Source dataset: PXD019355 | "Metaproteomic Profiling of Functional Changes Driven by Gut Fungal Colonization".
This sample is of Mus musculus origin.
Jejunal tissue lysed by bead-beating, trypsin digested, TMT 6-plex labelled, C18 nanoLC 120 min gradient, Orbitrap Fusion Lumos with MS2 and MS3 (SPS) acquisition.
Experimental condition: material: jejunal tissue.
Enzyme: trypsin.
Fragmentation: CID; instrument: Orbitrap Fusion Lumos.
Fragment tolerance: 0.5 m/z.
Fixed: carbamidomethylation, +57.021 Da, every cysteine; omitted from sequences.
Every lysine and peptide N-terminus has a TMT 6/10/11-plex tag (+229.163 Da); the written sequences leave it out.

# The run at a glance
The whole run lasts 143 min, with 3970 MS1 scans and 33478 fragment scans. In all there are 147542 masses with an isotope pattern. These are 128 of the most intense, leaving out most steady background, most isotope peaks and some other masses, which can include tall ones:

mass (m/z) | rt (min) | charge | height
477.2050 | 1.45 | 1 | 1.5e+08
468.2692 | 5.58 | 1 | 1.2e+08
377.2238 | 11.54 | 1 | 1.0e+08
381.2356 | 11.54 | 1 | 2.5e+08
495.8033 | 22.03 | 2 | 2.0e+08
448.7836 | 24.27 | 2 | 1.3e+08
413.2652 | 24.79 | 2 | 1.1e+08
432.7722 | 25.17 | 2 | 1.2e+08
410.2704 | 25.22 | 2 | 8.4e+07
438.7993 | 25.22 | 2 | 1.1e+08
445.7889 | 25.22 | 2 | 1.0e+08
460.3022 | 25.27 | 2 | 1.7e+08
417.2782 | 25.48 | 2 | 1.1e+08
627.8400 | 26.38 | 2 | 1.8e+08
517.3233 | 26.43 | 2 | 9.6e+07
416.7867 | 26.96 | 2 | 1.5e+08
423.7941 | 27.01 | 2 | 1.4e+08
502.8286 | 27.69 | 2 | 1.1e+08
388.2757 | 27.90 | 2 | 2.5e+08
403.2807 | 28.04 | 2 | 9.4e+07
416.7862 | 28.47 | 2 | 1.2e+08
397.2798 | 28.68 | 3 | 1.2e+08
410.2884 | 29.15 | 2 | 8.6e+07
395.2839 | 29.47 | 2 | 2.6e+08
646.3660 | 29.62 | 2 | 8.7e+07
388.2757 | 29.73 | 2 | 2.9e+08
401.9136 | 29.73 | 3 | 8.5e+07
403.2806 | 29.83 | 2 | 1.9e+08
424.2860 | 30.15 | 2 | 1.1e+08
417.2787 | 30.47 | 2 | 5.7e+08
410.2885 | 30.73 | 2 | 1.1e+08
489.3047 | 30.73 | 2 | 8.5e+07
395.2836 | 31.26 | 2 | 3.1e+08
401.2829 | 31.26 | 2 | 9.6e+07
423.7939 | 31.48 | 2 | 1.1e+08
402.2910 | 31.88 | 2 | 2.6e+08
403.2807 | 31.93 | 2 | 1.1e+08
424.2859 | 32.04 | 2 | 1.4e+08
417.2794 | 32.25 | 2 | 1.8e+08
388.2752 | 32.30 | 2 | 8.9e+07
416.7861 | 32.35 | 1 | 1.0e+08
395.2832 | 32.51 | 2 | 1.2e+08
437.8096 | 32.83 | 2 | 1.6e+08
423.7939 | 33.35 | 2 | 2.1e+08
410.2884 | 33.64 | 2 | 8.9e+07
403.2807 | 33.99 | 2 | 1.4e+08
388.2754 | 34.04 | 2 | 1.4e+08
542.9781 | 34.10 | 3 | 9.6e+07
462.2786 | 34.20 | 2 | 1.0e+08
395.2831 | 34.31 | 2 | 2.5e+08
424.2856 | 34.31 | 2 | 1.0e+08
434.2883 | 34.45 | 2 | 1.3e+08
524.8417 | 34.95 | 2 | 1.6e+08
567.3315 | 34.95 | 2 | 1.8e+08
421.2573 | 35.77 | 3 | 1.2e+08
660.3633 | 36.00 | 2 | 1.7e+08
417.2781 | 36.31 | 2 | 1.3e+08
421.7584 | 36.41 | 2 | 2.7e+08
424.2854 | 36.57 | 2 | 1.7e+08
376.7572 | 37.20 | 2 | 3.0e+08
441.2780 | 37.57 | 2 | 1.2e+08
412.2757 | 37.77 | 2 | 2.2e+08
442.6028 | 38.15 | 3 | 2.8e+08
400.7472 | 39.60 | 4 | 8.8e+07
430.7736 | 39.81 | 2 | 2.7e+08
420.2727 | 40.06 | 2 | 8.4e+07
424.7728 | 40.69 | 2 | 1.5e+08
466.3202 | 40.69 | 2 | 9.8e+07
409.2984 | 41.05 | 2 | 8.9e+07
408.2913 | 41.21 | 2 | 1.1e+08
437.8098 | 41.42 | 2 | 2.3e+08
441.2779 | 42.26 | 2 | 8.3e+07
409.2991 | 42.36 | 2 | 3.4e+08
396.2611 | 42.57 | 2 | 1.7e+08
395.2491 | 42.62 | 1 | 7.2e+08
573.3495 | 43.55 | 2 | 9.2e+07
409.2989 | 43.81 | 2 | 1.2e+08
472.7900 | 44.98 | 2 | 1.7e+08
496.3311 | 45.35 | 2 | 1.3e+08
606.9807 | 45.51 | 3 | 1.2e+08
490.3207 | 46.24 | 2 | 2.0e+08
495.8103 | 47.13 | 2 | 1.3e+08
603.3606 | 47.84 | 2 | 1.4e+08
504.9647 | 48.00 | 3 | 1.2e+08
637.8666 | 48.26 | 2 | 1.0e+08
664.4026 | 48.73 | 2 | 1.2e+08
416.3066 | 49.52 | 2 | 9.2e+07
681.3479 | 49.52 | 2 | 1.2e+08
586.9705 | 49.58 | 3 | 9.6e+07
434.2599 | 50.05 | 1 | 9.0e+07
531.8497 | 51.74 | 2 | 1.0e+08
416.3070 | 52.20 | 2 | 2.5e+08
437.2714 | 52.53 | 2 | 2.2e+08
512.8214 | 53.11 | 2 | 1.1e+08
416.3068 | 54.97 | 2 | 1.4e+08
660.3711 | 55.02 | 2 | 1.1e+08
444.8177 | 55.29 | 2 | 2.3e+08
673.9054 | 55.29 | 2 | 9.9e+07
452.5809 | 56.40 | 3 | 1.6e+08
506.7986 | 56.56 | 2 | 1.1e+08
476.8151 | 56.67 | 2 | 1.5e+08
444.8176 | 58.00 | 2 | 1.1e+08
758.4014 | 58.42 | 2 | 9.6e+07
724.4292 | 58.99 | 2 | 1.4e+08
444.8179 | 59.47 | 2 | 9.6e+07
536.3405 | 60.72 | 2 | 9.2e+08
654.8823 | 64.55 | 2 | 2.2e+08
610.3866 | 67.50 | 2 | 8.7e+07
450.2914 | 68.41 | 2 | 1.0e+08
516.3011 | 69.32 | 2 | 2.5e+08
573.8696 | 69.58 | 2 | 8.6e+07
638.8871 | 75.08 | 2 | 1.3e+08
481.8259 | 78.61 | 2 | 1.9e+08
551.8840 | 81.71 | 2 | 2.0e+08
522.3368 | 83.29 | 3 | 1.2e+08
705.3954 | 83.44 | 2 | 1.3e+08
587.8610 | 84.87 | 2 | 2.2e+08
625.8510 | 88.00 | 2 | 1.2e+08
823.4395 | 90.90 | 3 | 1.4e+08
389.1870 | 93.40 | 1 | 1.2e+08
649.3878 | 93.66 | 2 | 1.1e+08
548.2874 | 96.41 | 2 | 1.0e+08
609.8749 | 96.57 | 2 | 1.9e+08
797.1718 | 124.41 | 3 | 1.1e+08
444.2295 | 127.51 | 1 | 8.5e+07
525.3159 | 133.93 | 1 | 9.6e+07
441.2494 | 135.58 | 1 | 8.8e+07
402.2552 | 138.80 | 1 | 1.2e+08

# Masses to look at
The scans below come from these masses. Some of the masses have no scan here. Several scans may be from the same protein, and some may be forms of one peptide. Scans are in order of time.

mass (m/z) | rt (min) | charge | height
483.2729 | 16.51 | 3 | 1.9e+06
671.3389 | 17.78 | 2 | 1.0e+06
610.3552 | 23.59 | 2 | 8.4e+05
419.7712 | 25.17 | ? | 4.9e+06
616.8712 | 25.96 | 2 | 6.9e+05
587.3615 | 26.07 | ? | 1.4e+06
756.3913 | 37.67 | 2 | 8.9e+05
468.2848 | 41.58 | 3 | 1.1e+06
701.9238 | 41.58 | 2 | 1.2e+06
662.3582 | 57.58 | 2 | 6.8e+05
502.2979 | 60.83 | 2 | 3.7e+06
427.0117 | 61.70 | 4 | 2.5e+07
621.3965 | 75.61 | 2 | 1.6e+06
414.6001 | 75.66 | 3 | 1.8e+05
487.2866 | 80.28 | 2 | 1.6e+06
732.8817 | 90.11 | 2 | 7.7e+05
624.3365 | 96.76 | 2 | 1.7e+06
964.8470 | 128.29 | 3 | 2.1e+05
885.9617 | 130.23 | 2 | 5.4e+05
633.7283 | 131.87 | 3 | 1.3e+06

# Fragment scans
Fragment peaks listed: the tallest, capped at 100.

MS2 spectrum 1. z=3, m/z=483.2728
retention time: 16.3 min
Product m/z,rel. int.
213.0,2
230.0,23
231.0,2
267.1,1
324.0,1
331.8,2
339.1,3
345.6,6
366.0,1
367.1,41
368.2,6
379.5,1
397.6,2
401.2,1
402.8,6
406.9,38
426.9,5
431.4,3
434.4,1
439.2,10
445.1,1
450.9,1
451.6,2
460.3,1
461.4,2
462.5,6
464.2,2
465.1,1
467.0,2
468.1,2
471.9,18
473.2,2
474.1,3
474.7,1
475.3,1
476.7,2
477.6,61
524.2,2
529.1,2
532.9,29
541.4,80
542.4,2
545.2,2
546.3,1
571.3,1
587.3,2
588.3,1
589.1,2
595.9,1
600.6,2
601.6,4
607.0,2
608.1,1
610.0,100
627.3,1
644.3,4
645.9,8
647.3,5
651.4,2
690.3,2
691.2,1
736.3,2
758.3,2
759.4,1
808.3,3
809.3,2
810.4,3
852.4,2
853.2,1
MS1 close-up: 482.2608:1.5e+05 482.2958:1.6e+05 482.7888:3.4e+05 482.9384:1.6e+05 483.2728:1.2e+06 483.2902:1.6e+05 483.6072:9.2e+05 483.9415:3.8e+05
Peptide: HPPENGKPN
Chance of being right: 0.98
From: Beta-2-microglobulin (B2m, P01887)
Fragment matches:
| m/z | ion |
|---|---|
| 230.0 | y2 +PN |
| 644.3 | y4 +GK |
| 758.3 | y5 +N |
| 541.4 | y8²⁺ +PPE |
| 367.1 | b1 +H |
| 345.6 | b4²⁺ +PPE |
| 402.8 | b5²⁺ +N |
| 431.4 | b6²⁺ +G |
| 610.0 | b7²⁺ +K |
| 406.9 | b7³⁺ |
| 439.2 | b8³⁺ +P |
| 213.0 | y2-NH3 |
| 339.1 | a1 |
| 477.6 | p-H2O³⁺ |
| 368.2 | b1+i |
| 759.4 | y5+i |

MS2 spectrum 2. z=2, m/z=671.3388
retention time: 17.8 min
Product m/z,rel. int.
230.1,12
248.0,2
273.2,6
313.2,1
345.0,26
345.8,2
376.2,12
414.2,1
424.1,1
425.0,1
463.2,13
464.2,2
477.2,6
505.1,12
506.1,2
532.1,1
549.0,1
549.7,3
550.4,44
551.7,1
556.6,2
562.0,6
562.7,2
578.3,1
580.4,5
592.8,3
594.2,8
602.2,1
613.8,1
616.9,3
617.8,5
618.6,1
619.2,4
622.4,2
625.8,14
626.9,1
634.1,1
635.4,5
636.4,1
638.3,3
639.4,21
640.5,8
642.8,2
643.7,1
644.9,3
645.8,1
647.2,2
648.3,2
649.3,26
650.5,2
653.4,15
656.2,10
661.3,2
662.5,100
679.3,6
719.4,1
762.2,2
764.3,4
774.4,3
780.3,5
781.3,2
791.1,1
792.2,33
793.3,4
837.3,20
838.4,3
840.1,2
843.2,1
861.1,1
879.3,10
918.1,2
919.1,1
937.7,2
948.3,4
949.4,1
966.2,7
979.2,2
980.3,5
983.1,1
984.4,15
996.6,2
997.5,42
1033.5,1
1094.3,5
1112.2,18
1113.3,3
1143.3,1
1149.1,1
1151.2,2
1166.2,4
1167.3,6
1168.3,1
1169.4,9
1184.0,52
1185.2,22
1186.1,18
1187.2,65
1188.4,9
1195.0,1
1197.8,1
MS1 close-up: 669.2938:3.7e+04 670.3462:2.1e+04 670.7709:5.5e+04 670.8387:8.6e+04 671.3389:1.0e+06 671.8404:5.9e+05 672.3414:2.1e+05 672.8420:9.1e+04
Peptide: DCGTESSK
Chance of being right: 0.99
From: Phosphoglycerate kinase 1 (Pgk1, P09411)
Fragment matches:
| m/z | ion |
|---|---|
| 376.2 | y1 +K |
| 463.2 | y2 +S |
| 550.4 | y3 +S |
| 679.3 | y4 +E |
| 780.3 | y5 +T |
| 837.3 | y6 +G |
| 997.5 | y7 +C |
| 345.0 | b1 +D |
| 505.1 | b2 +C |
| 562.0 | b3 +G |
| 792.2 | b5 +TE |
| 879.3 | b6 +S |
| 966.2 | b7 +S |
| 661.3 | y4-H2O |
| 980.3 | y7-NH3 |
| 774.4 | b5-H2O |
| 948.3 | b7-H2O |
| 477.2 | a2 |
| 764.3 | a5 |
| 662.5 | p-H2O²⁺ |
| 464.2 | y2+i |
| 506.1 | b2+i |
| 781.3 | y5+i |
| 793.3 | b5+i |
| 838.4 | y6+i |
| 949.4 | b7-H2O+i |

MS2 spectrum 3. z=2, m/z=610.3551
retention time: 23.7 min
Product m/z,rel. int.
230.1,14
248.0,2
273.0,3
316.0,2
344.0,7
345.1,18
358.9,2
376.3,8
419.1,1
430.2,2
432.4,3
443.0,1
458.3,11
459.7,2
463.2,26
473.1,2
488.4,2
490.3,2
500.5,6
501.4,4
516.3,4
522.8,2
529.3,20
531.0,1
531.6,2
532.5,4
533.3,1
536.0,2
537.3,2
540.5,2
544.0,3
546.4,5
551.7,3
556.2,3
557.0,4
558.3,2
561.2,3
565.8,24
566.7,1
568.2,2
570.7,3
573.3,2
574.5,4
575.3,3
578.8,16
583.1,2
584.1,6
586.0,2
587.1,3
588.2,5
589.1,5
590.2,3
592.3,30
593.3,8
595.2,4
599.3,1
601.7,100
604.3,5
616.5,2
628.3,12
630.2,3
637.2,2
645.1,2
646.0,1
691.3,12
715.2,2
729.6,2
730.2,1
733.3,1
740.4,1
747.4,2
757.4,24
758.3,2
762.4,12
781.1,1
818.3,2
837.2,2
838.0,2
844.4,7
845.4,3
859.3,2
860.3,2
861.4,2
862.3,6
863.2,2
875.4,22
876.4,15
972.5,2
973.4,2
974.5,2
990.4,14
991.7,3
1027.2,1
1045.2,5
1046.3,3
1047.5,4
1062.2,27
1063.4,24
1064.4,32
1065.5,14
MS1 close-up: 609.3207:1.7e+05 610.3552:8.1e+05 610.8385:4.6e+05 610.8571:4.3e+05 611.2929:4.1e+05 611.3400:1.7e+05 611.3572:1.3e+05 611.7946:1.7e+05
Peptide: NNAVESK
Chance of being right: 0.99
From: PDZ and LIM domain protein 1 (Pdlim1, O70400)
Fragment matches:
| m/z | ion |
|---|---|
| 376.3 | y1 +K |
| 463.2 | y2 +S |
| 592.3 | y3 +E |
| 691.3 | y4 +V |
| 762.4 | y5 +A |
| 876.4 | y6 +N |
| 458.3 | b2 +NN |
| 529.3 | b3 +A |
| 628.3 | b4 +V |
| 757.4 | b5 +E |
| 844.4 | b6 +S |
| 430.2 | a2 |
| 601.7 | p-H2O²⁺ |
| 593.3 | y3+i |
| 758.3 | b5+i |
| 845.4 | b6+i |

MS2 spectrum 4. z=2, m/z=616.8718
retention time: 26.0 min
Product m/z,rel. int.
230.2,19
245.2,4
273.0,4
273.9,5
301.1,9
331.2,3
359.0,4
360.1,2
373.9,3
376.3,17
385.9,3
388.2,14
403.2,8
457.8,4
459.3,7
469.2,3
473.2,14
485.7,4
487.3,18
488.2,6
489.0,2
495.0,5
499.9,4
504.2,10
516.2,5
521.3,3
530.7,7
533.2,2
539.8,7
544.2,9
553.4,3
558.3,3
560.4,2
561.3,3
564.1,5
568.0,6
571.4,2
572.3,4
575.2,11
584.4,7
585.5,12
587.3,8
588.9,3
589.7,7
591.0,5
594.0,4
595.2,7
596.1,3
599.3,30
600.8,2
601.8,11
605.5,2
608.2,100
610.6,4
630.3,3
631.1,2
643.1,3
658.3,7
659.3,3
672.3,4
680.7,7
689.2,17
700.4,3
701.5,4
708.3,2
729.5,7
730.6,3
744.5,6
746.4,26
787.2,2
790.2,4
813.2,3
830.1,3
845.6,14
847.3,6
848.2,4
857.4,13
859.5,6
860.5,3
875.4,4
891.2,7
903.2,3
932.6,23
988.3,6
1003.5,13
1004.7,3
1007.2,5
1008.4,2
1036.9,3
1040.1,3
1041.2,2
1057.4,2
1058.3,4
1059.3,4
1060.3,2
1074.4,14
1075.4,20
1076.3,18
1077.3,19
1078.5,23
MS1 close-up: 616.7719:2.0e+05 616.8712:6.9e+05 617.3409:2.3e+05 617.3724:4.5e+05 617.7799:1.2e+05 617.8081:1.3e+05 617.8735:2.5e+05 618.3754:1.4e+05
Peptide: ASVGNAQK
Chance of being right: 0.99
From: PDZ and LIM domain protein 1 (Pdlim1, O70400)
Fragment matches:
| m/z | ion |
|---|---|
| 376.3 | y1 +K |
| 504.2 | y2 +Q |
| 575.2 | y3 +A |
| 689.2 | y4 +N |
| 746.4 | y5 +G |
| 845.6 | y6 +V |
| 932.6 | y7 +S |
| 301.1 | b1 +A |
| 388.2 | b2 +S |
| 487.3 | b3 +V |
| 544.2 | b4 +G |
| 658.3 | b5 +N |
| 857.4 | b7 +AQ |
| 558.3 | y3-NH3 |
| 469.2 | b3-H2O |
| 459.3 | a3 |
| 608.2 | p-H2O²⁺ |
| 488.2 | b3+i |
| 659.3 | b5+i |

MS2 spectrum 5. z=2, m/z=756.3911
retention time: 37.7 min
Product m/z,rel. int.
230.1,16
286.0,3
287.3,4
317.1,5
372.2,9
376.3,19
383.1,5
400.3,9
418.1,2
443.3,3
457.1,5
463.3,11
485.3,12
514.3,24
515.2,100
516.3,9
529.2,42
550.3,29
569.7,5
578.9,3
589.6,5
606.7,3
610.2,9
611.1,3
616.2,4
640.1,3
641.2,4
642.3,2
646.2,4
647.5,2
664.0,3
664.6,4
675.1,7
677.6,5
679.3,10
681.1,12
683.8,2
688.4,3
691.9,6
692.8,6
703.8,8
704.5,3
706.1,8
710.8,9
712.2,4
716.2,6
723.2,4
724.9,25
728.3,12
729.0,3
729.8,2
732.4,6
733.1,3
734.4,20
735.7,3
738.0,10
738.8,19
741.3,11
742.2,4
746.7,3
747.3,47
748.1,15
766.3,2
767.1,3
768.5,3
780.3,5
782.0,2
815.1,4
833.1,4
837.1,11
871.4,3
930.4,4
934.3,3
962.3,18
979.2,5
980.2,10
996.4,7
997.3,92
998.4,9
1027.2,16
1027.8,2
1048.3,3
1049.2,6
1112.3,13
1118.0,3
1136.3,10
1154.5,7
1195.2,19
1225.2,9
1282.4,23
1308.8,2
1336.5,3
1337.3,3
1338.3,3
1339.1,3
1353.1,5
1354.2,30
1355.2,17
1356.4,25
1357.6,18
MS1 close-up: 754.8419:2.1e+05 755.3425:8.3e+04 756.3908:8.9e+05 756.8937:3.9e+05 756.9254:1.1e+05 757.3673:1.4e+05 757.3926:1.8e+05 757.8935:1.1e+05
Relative to scan 2, the neutral mass is about 170.10 Da heavier. Shared peaks include scan 2's y1, y2, y3, y4, y5, y6 and y7. Moved by the same mass: that scan's b1 to 515.2 (b3 here), b2 to 675.1 (b4 here), b3 to 732.4 (b5 here), b5 to 962.3 (b7 here), b7 to 1136.3 (b9 here).
Peptide: GLDCGTESSK
Chance of being right: 0.99
From: Phosphoglycerate kinase 1 (Pgk1, P09411)
Fragment matches:
| m/z | ion |
|---|---|
| 376.3 | y1 +K |
| 463.3 | y2 +S |
| 550.3 | y3 +S |
| 679.3 | y4 +E |
| 780.3 | y5 +T |
| 837.1 | y6 +G |
| 997.3 | y7 +C |
| 1112.3 | y8 +D |
| 287.3 | b1 +G |
| 400.3 | b2 +L |
| 515.2 | b3 +D |
| 675.1 | b4 +C |
| 732.4 | b5 +G |
| 962.3 | b7 +TE |
| 1136.3 | b9 +SS |
| 372.2 | a2 |
| 747.3 | p-H2O²⁺ |
| 516.3 | b3+i |
| 998.4 | y7+i |

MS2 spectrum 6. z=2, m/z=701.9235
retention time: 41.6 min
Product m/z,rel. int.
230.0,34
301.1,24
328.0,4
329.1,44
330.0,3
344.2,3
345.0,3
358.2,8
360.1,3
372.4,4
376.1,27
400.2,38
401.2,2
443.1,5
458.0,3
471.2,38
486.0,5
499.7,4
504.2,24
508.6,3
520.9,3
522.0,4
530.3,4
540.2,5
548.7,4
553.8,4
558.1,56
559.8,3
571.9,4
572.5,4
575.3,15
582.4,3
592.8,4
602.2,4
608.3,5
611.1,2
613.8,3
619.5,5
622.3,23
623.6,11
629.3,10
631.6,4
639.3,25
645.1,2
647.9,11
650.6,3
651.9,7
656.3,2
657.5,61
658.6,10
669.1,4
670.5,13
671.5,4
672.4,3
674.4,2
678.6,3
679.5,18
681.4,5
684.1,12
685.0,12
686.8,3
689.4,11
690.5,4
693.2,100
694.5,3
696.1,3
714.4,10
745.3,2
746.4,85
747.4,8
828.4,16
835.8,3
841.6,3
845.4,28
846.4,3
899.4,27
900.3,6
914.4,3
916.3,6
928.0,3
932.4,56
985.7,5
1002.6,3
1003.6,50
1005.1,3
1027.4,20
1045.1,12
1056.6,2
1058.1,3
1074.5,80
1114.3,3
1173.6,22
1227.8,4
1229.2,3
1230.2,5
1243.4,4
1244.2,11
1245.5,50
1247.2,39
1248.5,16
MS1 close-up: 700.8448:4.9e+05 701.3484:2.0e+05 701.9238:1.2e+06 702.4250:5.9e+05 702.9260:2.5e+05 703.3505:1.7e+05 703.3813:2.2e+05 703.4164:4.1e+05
Compared with scan 4, the neutral mass is about 170.10 Da heavier. Recurring here: scan 4's y1, y2, y3, y4, y5, y6 and y7. Shifted by that mass: scan 4's b1 to 471.2 (b3 here), b2 to 558.1 (b4 here), b3 to 657.5 (b5 here), b4 to 714.4 (b6 here), b5 to 828.4 (b7 here).
Peptide: VAASVGNAQK
Chance of being right: 0.99
From: PDZ and LIM domain protein 1 (Pdlim1, O70400)
Fragment matches:
| m/z | ion |
|---|---|
| 376.1 | y1 +K |
| 504.2 | y2 +Q |
| 575.3 | y3 +A |
| 689.4 | y4 +N |
| 746.4 | y5 +G |
| 845.4 | y6 +V |
| 932.4 | y7 +S |
| 1003.6 | y8 +A |
| 1074.5 | y9 +A |
| 329.1 | b1 +V |
| 400.2 | b2 +A |
| 471.2 | b3 +A |
| 558.1 | b4 +S |
| 657.5 | b5 +V |
| 714.4 | b6 +G |
| 828.4 | b7 +N |
| 899.4 | b8 +A |
| 1027.4 | b9 +Q |
| 358.2 | y1-H2O |
| 914.4 | y7-H2O |
| 1056.6 | y9-H2O |
| 540.2 | b4-H2O |
| 639.3 | b5-H2O |
| 301.1 | a1 |
| 530.3 | a4 |
| 629.3 | a5 |
| 693.2 | p-H2O²⁺ |
| 401.2 | b2+i |
| 658.6 | b5+i |
| 690.5 | y4+i |
| 747.4 | y5+i |
| 846.4 | y6+i |
| 900.3 | b8+i |

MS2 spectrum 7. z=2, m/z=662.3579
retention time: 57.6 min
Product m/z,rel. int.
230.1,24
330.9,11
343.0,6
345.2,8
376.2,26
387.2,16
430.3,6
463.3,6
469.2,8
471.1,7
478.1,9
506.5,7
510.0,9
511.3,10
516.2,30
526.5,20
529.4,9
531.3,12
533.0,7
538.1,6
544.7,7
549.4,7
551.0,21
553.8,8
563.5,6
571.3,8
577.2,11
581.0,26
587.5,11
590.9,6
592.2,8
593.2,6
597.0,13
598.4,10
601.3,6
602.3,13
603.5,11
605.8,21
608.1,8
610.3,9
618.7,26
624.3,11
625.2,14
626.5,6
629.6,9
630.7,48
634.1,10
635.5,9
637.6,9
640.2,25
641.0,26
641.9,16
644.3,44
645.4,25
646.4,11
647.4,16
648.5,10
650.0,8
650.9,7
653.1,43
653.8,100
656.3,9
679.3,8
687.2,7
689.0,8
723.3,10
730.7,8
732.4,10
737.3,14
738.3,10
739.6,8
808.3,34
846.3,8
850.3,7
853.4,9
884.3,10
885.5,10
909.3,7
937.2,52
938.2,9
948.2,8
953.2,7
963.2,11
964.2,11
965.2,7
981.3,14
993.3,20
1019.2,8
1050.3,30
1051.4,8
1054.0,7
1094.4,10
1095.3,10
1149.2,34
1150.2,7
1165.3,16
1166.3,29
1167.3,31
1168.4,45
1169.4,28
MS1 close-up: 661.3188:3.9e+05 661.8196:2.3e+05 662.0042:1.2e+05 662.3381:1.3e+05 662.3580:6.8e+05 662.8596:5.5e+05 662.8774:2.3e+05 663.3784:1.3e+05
Peptide: TFNSEEIVR
Chance of being right: 0.99
From: Ectonucleotide pyrophosphatase/phosphodiesterase family member 3 (Enpp3, Q6DYE8)
Fragment matches:
| m/z | ion |
|---|---|
| 387.2 | y3 +IVR |
| 516.2 | y4 +E |
| 732.4 | y6 +SE |
| 846.3 | y7 +N |
| 993.3 | y8 +F |
| 330.9 | b1 +T |
| 478.1 | b2 +F |
| 592.2 | b3 +N |
| 679.3 | b4 +S |
| 808.3 | b5 +E |
| 937.2 | b6 +E |
| 1050.3 | b7 +I |
| 1149.2 | b8 +V |
| 909.3 | a6 |
| 653.1 | p-H2O²⁺ |
| 938.2 | b6+i |
| 1051.4 | b7+i |
| 1150.2 | b8+i |

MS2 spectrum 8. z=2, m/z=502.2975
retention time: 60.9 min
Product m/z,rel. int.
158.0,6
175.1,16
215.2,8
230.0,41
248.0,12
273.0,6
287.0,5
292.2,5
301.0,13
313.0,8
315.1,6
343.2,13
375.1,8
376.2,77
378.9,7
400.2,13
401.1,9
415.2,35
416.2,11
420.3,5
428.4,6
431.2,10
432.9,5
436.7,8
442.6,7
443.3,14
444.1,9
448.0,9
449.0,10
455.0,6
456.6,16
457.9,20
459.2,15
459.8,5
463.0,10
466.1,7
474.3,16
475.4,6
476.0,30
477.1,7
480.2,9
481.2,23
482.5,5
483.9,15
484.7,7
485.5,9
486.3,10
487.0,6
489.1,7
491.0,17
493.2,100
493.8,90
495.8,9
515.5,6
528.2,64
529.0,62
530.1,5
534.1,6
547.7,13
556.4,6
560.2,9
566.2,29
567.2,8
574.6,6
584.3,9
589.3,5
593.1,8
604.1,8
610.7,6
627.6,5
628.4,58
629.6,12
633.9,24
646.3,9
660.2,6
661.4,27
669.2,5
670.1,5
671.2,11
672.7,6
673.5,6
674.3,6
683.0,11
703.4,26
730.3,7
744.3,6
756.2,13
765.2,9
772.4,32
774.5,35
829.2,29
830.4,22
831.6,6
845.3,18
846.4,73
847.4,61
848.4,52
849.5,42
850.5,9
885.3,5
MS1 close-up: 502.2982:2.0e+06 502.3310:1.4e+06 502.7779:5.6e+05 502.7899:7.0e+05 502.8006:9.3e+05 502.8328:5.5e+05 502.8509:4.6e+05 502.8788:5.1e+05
Peptide: ANLPFGR
Chance of being right: 0.98
From: Ectonucleotide pyrophosphatase/phosphodiesterase family member 3 (Enpp3, Q6DYE8)
Fragment matches:
| m/z | ion |
|---|---|
| 175.1 | y1 +R |
| 476.0 | y4 +PFG |
| 589.3 | y5 +L |
| 703.4 | y6 +N |
| 301.0 | b1 +A |
| 415.2 | b2 +N |
| 528.2 | b3 +L |
| 772.4 | b5 +PF |
| 829.2 | b6 +G |
| 158.0 | y1-NH3 |
| 273.0 | a1 |
| 493.2 | p-H2O²⁺ |
| 416.2 | b2+i |
| 477.1 | y4+i |

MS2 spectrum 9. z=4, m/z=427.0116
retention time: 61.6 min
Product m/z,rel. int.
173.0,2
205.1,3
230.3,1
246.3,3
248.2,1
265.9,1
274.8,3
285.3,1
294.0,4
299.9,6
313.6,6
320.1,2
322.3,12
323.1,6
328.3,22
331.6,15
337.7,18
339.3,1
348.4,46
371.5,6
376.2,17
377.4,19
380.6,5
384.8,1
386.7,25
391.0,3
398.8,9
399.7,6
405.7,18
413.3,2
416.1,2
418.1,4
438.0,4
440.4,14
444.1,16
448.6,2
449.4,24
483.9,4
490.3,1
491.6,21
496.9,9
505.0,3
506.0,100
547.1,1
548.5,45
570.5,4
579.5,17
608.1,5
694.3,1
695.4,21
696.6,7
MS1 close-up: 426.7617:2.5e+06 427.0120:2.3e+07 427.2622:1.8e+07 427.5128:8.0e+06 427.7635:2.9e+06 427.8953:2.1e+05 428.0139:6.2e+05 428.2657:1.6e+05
Peptide: unassigned

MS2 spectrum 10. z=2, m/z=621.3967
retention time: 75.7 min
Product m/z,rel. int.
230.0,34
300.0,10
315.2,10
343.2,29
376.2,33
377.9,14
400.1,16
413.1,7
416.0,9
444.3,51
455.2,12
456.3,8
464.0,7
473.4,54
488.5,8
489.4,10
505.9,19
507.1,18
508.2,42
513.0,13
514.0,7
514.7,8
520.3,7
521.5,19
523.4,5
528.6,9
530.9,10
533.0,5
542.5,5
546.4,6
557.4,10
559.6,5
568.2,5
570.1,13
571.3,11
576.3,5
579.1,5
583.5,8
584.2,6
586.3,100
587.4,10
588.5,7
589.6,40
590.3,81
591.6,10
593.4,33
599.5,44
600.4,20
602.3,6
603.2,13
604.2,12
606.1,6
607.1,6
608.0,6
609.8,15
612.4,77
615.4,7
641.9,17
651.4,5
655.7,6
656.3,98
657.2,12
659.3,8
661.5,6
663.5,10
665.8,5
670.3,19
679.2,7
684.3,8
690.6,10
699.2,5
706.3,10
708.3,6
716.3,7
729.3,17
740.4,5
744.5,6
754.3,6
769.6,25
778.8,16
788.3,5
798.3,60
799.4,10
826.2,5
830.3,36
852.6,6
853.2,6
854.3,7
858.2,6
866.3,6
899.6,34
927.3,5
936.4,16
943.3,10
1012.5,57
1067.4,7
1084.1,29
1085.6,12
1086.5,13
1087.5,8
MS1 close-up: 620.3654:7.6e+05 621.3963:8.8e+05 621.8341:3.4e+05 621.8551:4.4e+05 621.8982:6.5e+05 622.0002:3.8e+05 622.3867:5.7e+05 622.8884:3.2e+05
Peptide: LTPDLPK
Chance of being right: 0.90
From: Ectonucleotide pyrophosphatase/phosphodiesterase family member 3 (Enpp3, Q6DYE8)
Fragment matches:
| m/z | ion |
|---|---|
| 376.2 | y1 +K |
| 473.4 | y2 +P |
| 586.3 | y3 +L |
| 798.3 | y5 +PD |
| 899.6 | y6 +T |
| 343.2 | b1 +L |
| 444.3 | b2 +T |
| 656.3 | b4 +PD |
| 455.2 | y2-H2O |
| 684.3 | y4-NH3 |
| 523.4 | b3-H2O |
| 315.2 | a1 |
| 612.4 | p-H2O²⁺ |
| 587.4 | y3+i |
| 657.2 | b4+i |
| 799.4 | y5+i |

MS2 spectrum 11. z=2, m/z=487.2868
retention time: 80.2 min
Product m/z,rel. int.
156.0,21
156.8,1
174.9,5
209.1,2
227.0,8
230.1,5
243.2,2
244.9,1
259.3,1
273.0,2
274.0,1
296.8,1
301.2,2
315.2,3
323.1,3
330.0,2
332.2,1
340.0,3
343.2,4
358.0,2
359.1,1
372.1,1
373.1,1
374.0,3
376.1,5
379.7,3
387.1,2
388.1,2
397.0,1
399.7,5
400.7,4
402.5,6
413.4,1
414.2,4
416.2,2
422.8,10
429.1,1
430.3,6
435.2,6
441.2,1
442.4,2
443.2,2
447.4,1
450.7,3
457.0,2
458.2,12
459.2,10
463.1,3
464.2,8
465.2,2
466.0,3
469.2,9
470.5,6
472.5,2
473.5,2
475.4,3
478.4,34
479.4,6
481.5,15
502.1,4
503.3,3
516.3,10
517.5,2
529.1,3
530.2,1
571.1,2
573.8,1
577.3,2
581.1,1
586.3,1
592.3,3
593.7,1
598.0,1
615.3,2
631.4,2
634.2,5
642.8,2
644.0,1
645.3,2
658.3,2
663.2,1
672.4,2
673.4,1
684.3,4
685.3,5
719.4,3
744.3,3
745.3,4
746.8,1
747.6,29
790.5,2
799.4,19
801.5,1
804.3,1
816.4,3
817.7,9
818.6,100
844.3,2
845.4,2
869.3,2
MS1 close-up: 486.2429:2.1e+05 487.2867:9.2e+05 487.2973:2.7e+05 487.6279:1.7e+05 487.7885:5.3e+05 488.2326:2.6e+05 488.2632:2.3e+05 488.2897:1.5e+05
Peptide: LFSGLAH
Chance of being right: 0.90
From: Lambda-crystallin homolog (Cryl1, Q99KP3)
Fragment matches:
| m/z | ion |
|---|---|
| 156.0 | y1 +H |
| 227.0 | y2 +A |
| 340.0 | y3 +L |
| 631.4 | y6 +FSG |
| 343.2 | b1 +L |
| 634.2 | b4 +FSG |
| 747.6 | b5 +L |
| 818.6 | b6 +A |
| 209.1 | y2-H2O |
| 315.2 | a1 |
| 478.4 | p-H2O²⁺ |

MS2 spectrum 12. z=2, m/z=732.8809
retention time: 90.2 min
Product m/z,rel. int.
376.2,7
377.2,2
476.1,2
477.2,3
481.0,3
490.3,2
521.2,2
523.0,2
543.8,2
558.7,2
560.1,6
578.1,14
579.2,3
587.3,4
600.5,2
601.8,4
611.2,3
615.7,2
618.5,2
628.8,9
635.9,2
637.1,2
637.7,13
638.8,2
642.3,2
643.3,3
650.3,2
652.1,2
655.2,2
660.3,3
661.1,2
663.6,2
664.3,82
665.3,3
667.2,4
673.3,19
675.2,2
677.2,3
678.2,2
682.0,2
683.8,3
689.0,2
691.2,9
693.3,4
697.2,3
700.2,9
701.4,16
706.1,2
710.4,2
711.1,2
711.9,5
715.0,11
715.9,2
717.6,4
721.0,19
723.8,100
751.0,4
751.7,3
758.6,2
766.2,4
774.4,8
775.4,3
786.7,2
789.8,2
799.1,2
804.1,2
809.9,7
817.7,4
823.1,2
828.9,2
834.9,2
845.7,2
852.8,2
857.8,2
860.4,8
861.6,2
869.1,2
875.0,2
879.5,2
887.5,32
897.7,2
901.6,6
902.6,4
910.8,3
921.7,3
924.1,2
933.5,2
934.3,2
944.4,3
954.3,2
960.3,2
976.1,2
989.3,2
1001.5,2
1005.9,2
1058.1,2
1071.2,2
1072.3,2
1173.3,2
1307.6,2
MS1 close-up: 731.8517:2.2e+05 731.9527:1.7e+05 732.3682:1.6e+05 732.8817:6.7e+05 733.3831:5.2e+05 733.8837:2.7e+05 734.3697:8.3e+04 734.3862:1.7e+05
Peptide: GCITIIGGGDTAT
Chance of being right: 0.99
From: Phosphoglycerate kinase 1 (Pgk1, P09411)
Fragment matches:
| m/z | ion |
|---|---|
| 578.1 | y7 |
| 691.2 | y8 +I |
| 774.4 | b5 |
| 887.5 | b6 +I |
| 944.4 | b7 +G |
| 1001.5 | b8 +G |
| 673.3 | y8-H2O |
| 643.3 | b4-H2O |
| 723.8 | p-H2O²⁺ |
| 579.2 | y7+i |
| 775.4 | b5+i |

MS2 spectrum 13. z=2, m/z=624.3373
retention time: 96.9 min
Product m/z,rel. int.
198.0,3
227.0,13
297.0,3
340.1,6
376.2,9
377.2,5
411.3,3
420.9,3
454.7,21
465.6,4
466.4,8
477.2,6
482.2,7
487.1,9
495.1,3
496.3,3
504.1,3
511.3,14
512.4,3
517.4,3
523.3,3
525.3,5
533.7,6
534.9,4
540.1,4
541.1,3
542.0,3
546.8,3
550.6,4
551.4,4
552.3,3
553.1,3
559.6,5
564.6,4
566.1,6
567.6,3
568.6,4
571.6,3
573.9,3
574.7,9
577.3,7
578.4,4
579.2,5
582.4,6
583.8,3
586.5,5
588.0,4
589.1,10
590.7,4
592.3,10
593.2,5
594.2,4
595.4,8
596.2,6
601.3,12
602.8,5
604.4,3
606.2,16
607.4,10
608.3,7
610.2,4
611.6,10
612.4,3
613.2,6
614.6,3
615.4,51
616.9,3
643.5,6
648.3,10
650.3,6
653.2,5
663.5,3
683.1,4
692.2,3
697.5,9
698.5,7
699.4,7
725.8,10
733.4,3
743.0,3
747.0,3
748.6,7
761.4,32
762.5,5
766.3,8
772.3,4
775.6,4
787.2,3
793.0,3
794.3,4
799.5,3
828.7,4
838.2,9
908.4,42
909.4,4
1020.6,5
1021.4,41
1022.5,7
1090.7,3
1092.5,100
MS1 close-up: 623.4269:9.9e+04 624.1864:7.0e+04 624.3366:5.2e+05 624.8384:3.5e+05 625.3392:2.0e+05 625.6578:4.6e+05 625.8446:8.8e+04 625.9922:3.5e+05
Peptide: SMEAIFLAH
Chance of being right: 0.99
From: Ectonucleotide pyrophosphatase/phosphodiesterase family member 3 (Enpp3, Q6DYE8)
Fragment matches:
| m/z | ion |
|---|---|
| 227.0 | y2 +AH |
| 340.1 | y3 +L |
| 487.1 | y4 +F |
| 648.3 | b4 |
| 761.4 | b5 +I |
| 908.4 | b6 +F |
| 1021.4 | b7 +L |
| 1092.5 | b8 +A |
| 615.4 | p-H2O²⁺ |
| 762.5 | b5+i |
| 909.4 | b6+i |
| 1022.5 | b7+i |

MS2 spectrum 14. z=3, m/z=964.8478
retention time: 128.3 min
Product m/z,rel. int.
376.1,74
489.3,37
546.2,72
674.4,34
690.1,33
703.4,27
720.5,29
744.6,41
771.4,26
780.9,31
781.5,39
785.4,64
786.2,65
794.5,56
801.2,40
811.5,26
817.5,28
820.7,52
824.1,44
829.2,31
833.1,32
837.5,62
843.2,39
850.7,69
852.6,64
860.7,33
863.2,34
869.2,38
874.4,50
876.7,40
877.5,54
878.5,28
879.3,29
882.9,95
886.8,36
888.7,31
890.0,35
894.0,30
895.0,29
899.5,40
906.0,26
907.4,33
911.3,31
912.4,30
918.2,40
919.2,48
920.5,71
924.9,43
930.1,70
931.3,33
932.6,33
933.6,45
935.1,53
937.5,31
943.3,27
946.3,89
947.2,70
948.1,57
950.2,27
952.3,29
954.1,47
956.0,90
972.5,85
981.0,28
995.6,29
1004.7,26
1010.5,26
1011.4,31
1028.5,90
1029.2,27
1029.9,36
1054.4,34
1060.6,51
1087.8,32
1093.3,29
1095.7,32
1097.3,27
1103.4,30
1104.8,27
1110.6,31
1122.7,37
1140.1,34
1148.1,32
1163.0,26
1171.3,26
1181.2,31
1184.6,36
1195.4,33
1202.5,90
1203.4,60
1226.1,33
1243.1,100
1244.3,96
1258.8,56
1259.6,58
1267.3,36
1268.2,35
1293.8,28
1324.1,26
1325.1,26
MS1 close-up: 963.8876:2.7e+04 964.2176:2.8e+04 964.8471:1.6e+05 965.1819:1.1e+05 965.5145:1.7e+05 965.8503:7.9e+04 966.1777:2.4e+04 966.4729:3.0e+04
Peptide: SNPAWWSGQPIWLTAMYQGLK
Chance of being right: 0.80
Other possibilities: another sequence or form, probability 0.20
From: Ectonucleotide pyrophosphatase/phosphodiesterase family member 3 (Enpp3, Q6DYE8), if the peptide is right
Fragment matches:
| m/z | ion |
|---|---|
| 376.1 | y1 +K |
| 489.3 | y2 +L |
| 546.2 | y3 +G |
| 674.4 | y4 +Q |
| 837.5 | y5 +Y |
| 720.5 | y10²⁺ |
| 1054.4 | y16²⁺ |
| 785.4 | b5 |
| 1028.5 | b16²⁺ |
| 1202.5 | b19²⁺ +YQG |
| 952.3 | y15-H2O²⁺ |
| 1097.3 | b8-H2O |
| 811.5 | b12-H2O²⁺ |
| 943.3 | a6 |

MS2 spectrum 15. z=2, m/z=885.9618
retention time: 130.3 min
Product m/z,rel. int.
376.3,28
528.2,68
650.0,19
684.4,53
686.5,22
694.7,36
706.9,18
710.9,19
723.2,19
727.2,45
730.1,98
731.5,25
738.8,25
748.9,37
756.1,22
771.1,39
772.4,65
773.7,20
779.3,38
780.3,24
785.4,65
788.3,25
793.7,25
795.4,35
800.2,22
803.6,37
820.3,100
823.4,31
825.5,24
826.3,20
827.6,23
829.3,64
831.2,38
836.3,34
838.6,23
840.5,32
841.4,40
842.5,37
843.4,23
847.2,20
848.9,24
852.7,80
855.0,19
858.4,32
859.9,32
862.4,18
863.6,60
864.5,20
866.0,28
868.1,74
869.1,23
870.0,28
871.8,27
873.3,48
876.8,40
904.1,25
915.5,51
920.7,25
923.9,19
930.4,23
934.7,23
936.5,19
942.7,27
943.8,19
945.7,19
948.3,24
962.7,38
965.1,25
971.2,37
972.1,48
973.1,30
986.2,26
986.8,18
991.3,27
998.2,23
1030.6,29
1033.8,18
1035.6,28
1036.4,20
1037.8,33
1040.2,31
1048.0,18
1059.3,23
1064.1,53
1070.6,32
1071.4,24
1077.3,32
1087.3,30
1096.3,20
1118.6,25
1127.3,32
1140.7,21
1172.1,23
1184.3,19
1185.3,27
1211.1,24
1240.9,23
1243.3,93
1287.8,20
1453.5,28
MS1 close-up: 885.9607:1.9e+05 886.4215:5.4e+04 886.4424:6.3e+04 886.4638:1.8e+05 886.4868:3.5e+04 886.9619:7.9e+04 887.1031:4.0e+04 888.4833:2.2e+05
Peptide: SNPAWWSGQPIWL
Chance of being right: 0.25
Other possibilities: another sequence or form, probability 0.75
From: Ectonucleotide pyrophosphatase/phosphodiesterase family member 3 (Enpp3, Q6DYE8), if the peptide is right
Fragment matches:
| m/z | ion |
|---|---|
| 800.2 | y7 |
| 986.2 | y8 +W |
| 1243.3 | y10 +AW |
| 785.4 | b5 |
| 971.2 | b6 +W |
| 1453.5 | b11 |
| 528.2 | y4 or b3 |
| 876.8 | p-H2O²⁺ |

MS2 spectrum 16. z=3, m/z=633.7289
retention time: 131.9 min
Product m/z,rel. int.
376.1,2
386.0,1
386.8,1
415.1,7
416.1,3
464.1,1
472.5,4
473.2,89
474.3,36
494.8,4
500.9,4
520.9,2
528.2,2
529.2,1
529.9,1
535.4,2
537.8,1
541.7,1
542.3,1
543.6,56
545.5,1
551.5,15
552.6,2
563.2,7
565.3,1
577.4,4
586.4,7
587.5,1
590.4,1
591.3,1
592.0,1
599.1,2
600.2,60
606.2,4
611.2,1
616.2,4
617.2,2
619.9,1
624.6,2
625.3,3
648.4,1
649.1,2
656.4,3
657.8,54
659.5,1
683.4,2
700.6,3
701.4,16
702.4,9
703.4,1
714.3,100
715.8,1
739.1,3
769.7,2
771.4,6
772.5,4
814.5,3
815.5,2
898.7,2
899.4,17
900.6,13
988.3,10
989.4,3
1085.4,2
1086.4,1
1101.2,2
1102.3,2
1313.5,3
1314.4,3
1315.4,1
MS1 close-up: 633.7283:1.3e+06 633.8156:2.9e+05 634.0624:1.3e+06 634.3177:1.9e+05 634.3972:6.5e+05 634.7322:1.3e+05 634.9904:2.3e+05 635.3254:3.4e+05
Peptide: ITTLLQWLDLPK
Chance of being right: 0.99
From: Ectonucleotide pyrophosphatase/phosphodiesterase family member 3 (Enpp3, Q6DYE8)
Fragment matches:
| m/z | ion |
|---|---|
| 376.1 | y1 +K |
| 473.2 | y2 +P |
| 586.4 | y3 +L |
| 701.4 | y4 +D |
| 814.5 | y5 +L |
| 500.9 | y6²⁺ +W |
| 771.4 | b5 |
| 899.4 | b6 +Q |
| 543.6 | b7²⁺ +W |
| 600.2 | b8²⁺ +L |
| 1313.5 | b9 +D |
| 657.8 | b9²⁺ |
| 714.3 | b10²⁺ +L |
| 474.3 | y2+i |
| 587.5 | y3+i |
| 702.4 | y4+i |
| 815.5 | y5+i |

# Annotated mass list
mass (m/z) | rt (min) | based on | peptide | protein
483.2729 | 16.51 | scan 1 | HPPENGKPN | B2m
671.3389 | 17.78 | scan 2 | DCGTESSK | Pgk1
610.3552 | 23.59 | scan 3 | NNAVESK | Pdlim1
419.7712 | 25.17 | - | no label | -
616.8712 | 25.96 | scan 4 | ASVGNAQK | Pdlim1
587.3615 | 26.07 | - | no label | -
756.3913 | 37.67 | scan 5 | GLDCGTESSK | Pgk1
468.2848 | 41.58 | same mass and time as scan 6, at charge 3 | VAASVGNAQK | Pdlim1
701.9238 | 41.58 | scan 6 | VAASVGNAQK | Pdlim1
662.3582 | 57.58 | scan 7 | TFNSEEIVR | Enpp3
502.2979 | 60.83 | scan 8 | ANLPFGR | Enpp3
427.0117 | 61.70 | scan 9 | no label | -
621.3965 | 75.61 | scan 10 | LTPDLPK | Enpp3
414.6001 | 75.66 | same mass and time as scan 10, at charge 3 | LTPDLPK | Enpp3
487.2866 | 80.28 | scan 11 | LFSGLAH | Cryl1
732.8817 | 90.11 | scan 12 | GCITIIGGGDTAT | Pgk1
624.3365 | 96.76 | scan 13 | SMEAIFLAH | Enpp3
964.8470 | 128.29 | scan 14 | SNPAWWSGQPIWLTAMYQGLK (uncertain) | Enpp3, if the peptide is right
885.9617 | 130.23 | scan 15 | SNPAWWSGQPIWL (only a guess) | Enpp3, if the peptide is right
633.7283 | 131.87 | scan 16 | ITTLLQWLDLPK | Enpp3

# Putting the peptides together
- Scans 2, 5 and 12: 3 peptides of Phosphoglycerate kinase 1 (Pgk1, P09411). These scans cover residues 313-322 and 366-378 of its 417 residues.
- Scans 3, 4 and 6: 3 peptides of PDZ and LIM domain protein 1 (Pdlim1, O70400). These scans cover residues 158-164 and 245-254 of its 327 residues.
- Scans 7, 8, 10, 13 and 16: 5 peptides of Ectonucleotide pyrophosphatase/phosphodiesterase family member 3 (Enpp3, Q6DYE8). These scans cover residues 299-310, 416-424, 439-445, 490-498 and 606-612 of its 874 residues. Scans 14 and 15 may belong here too.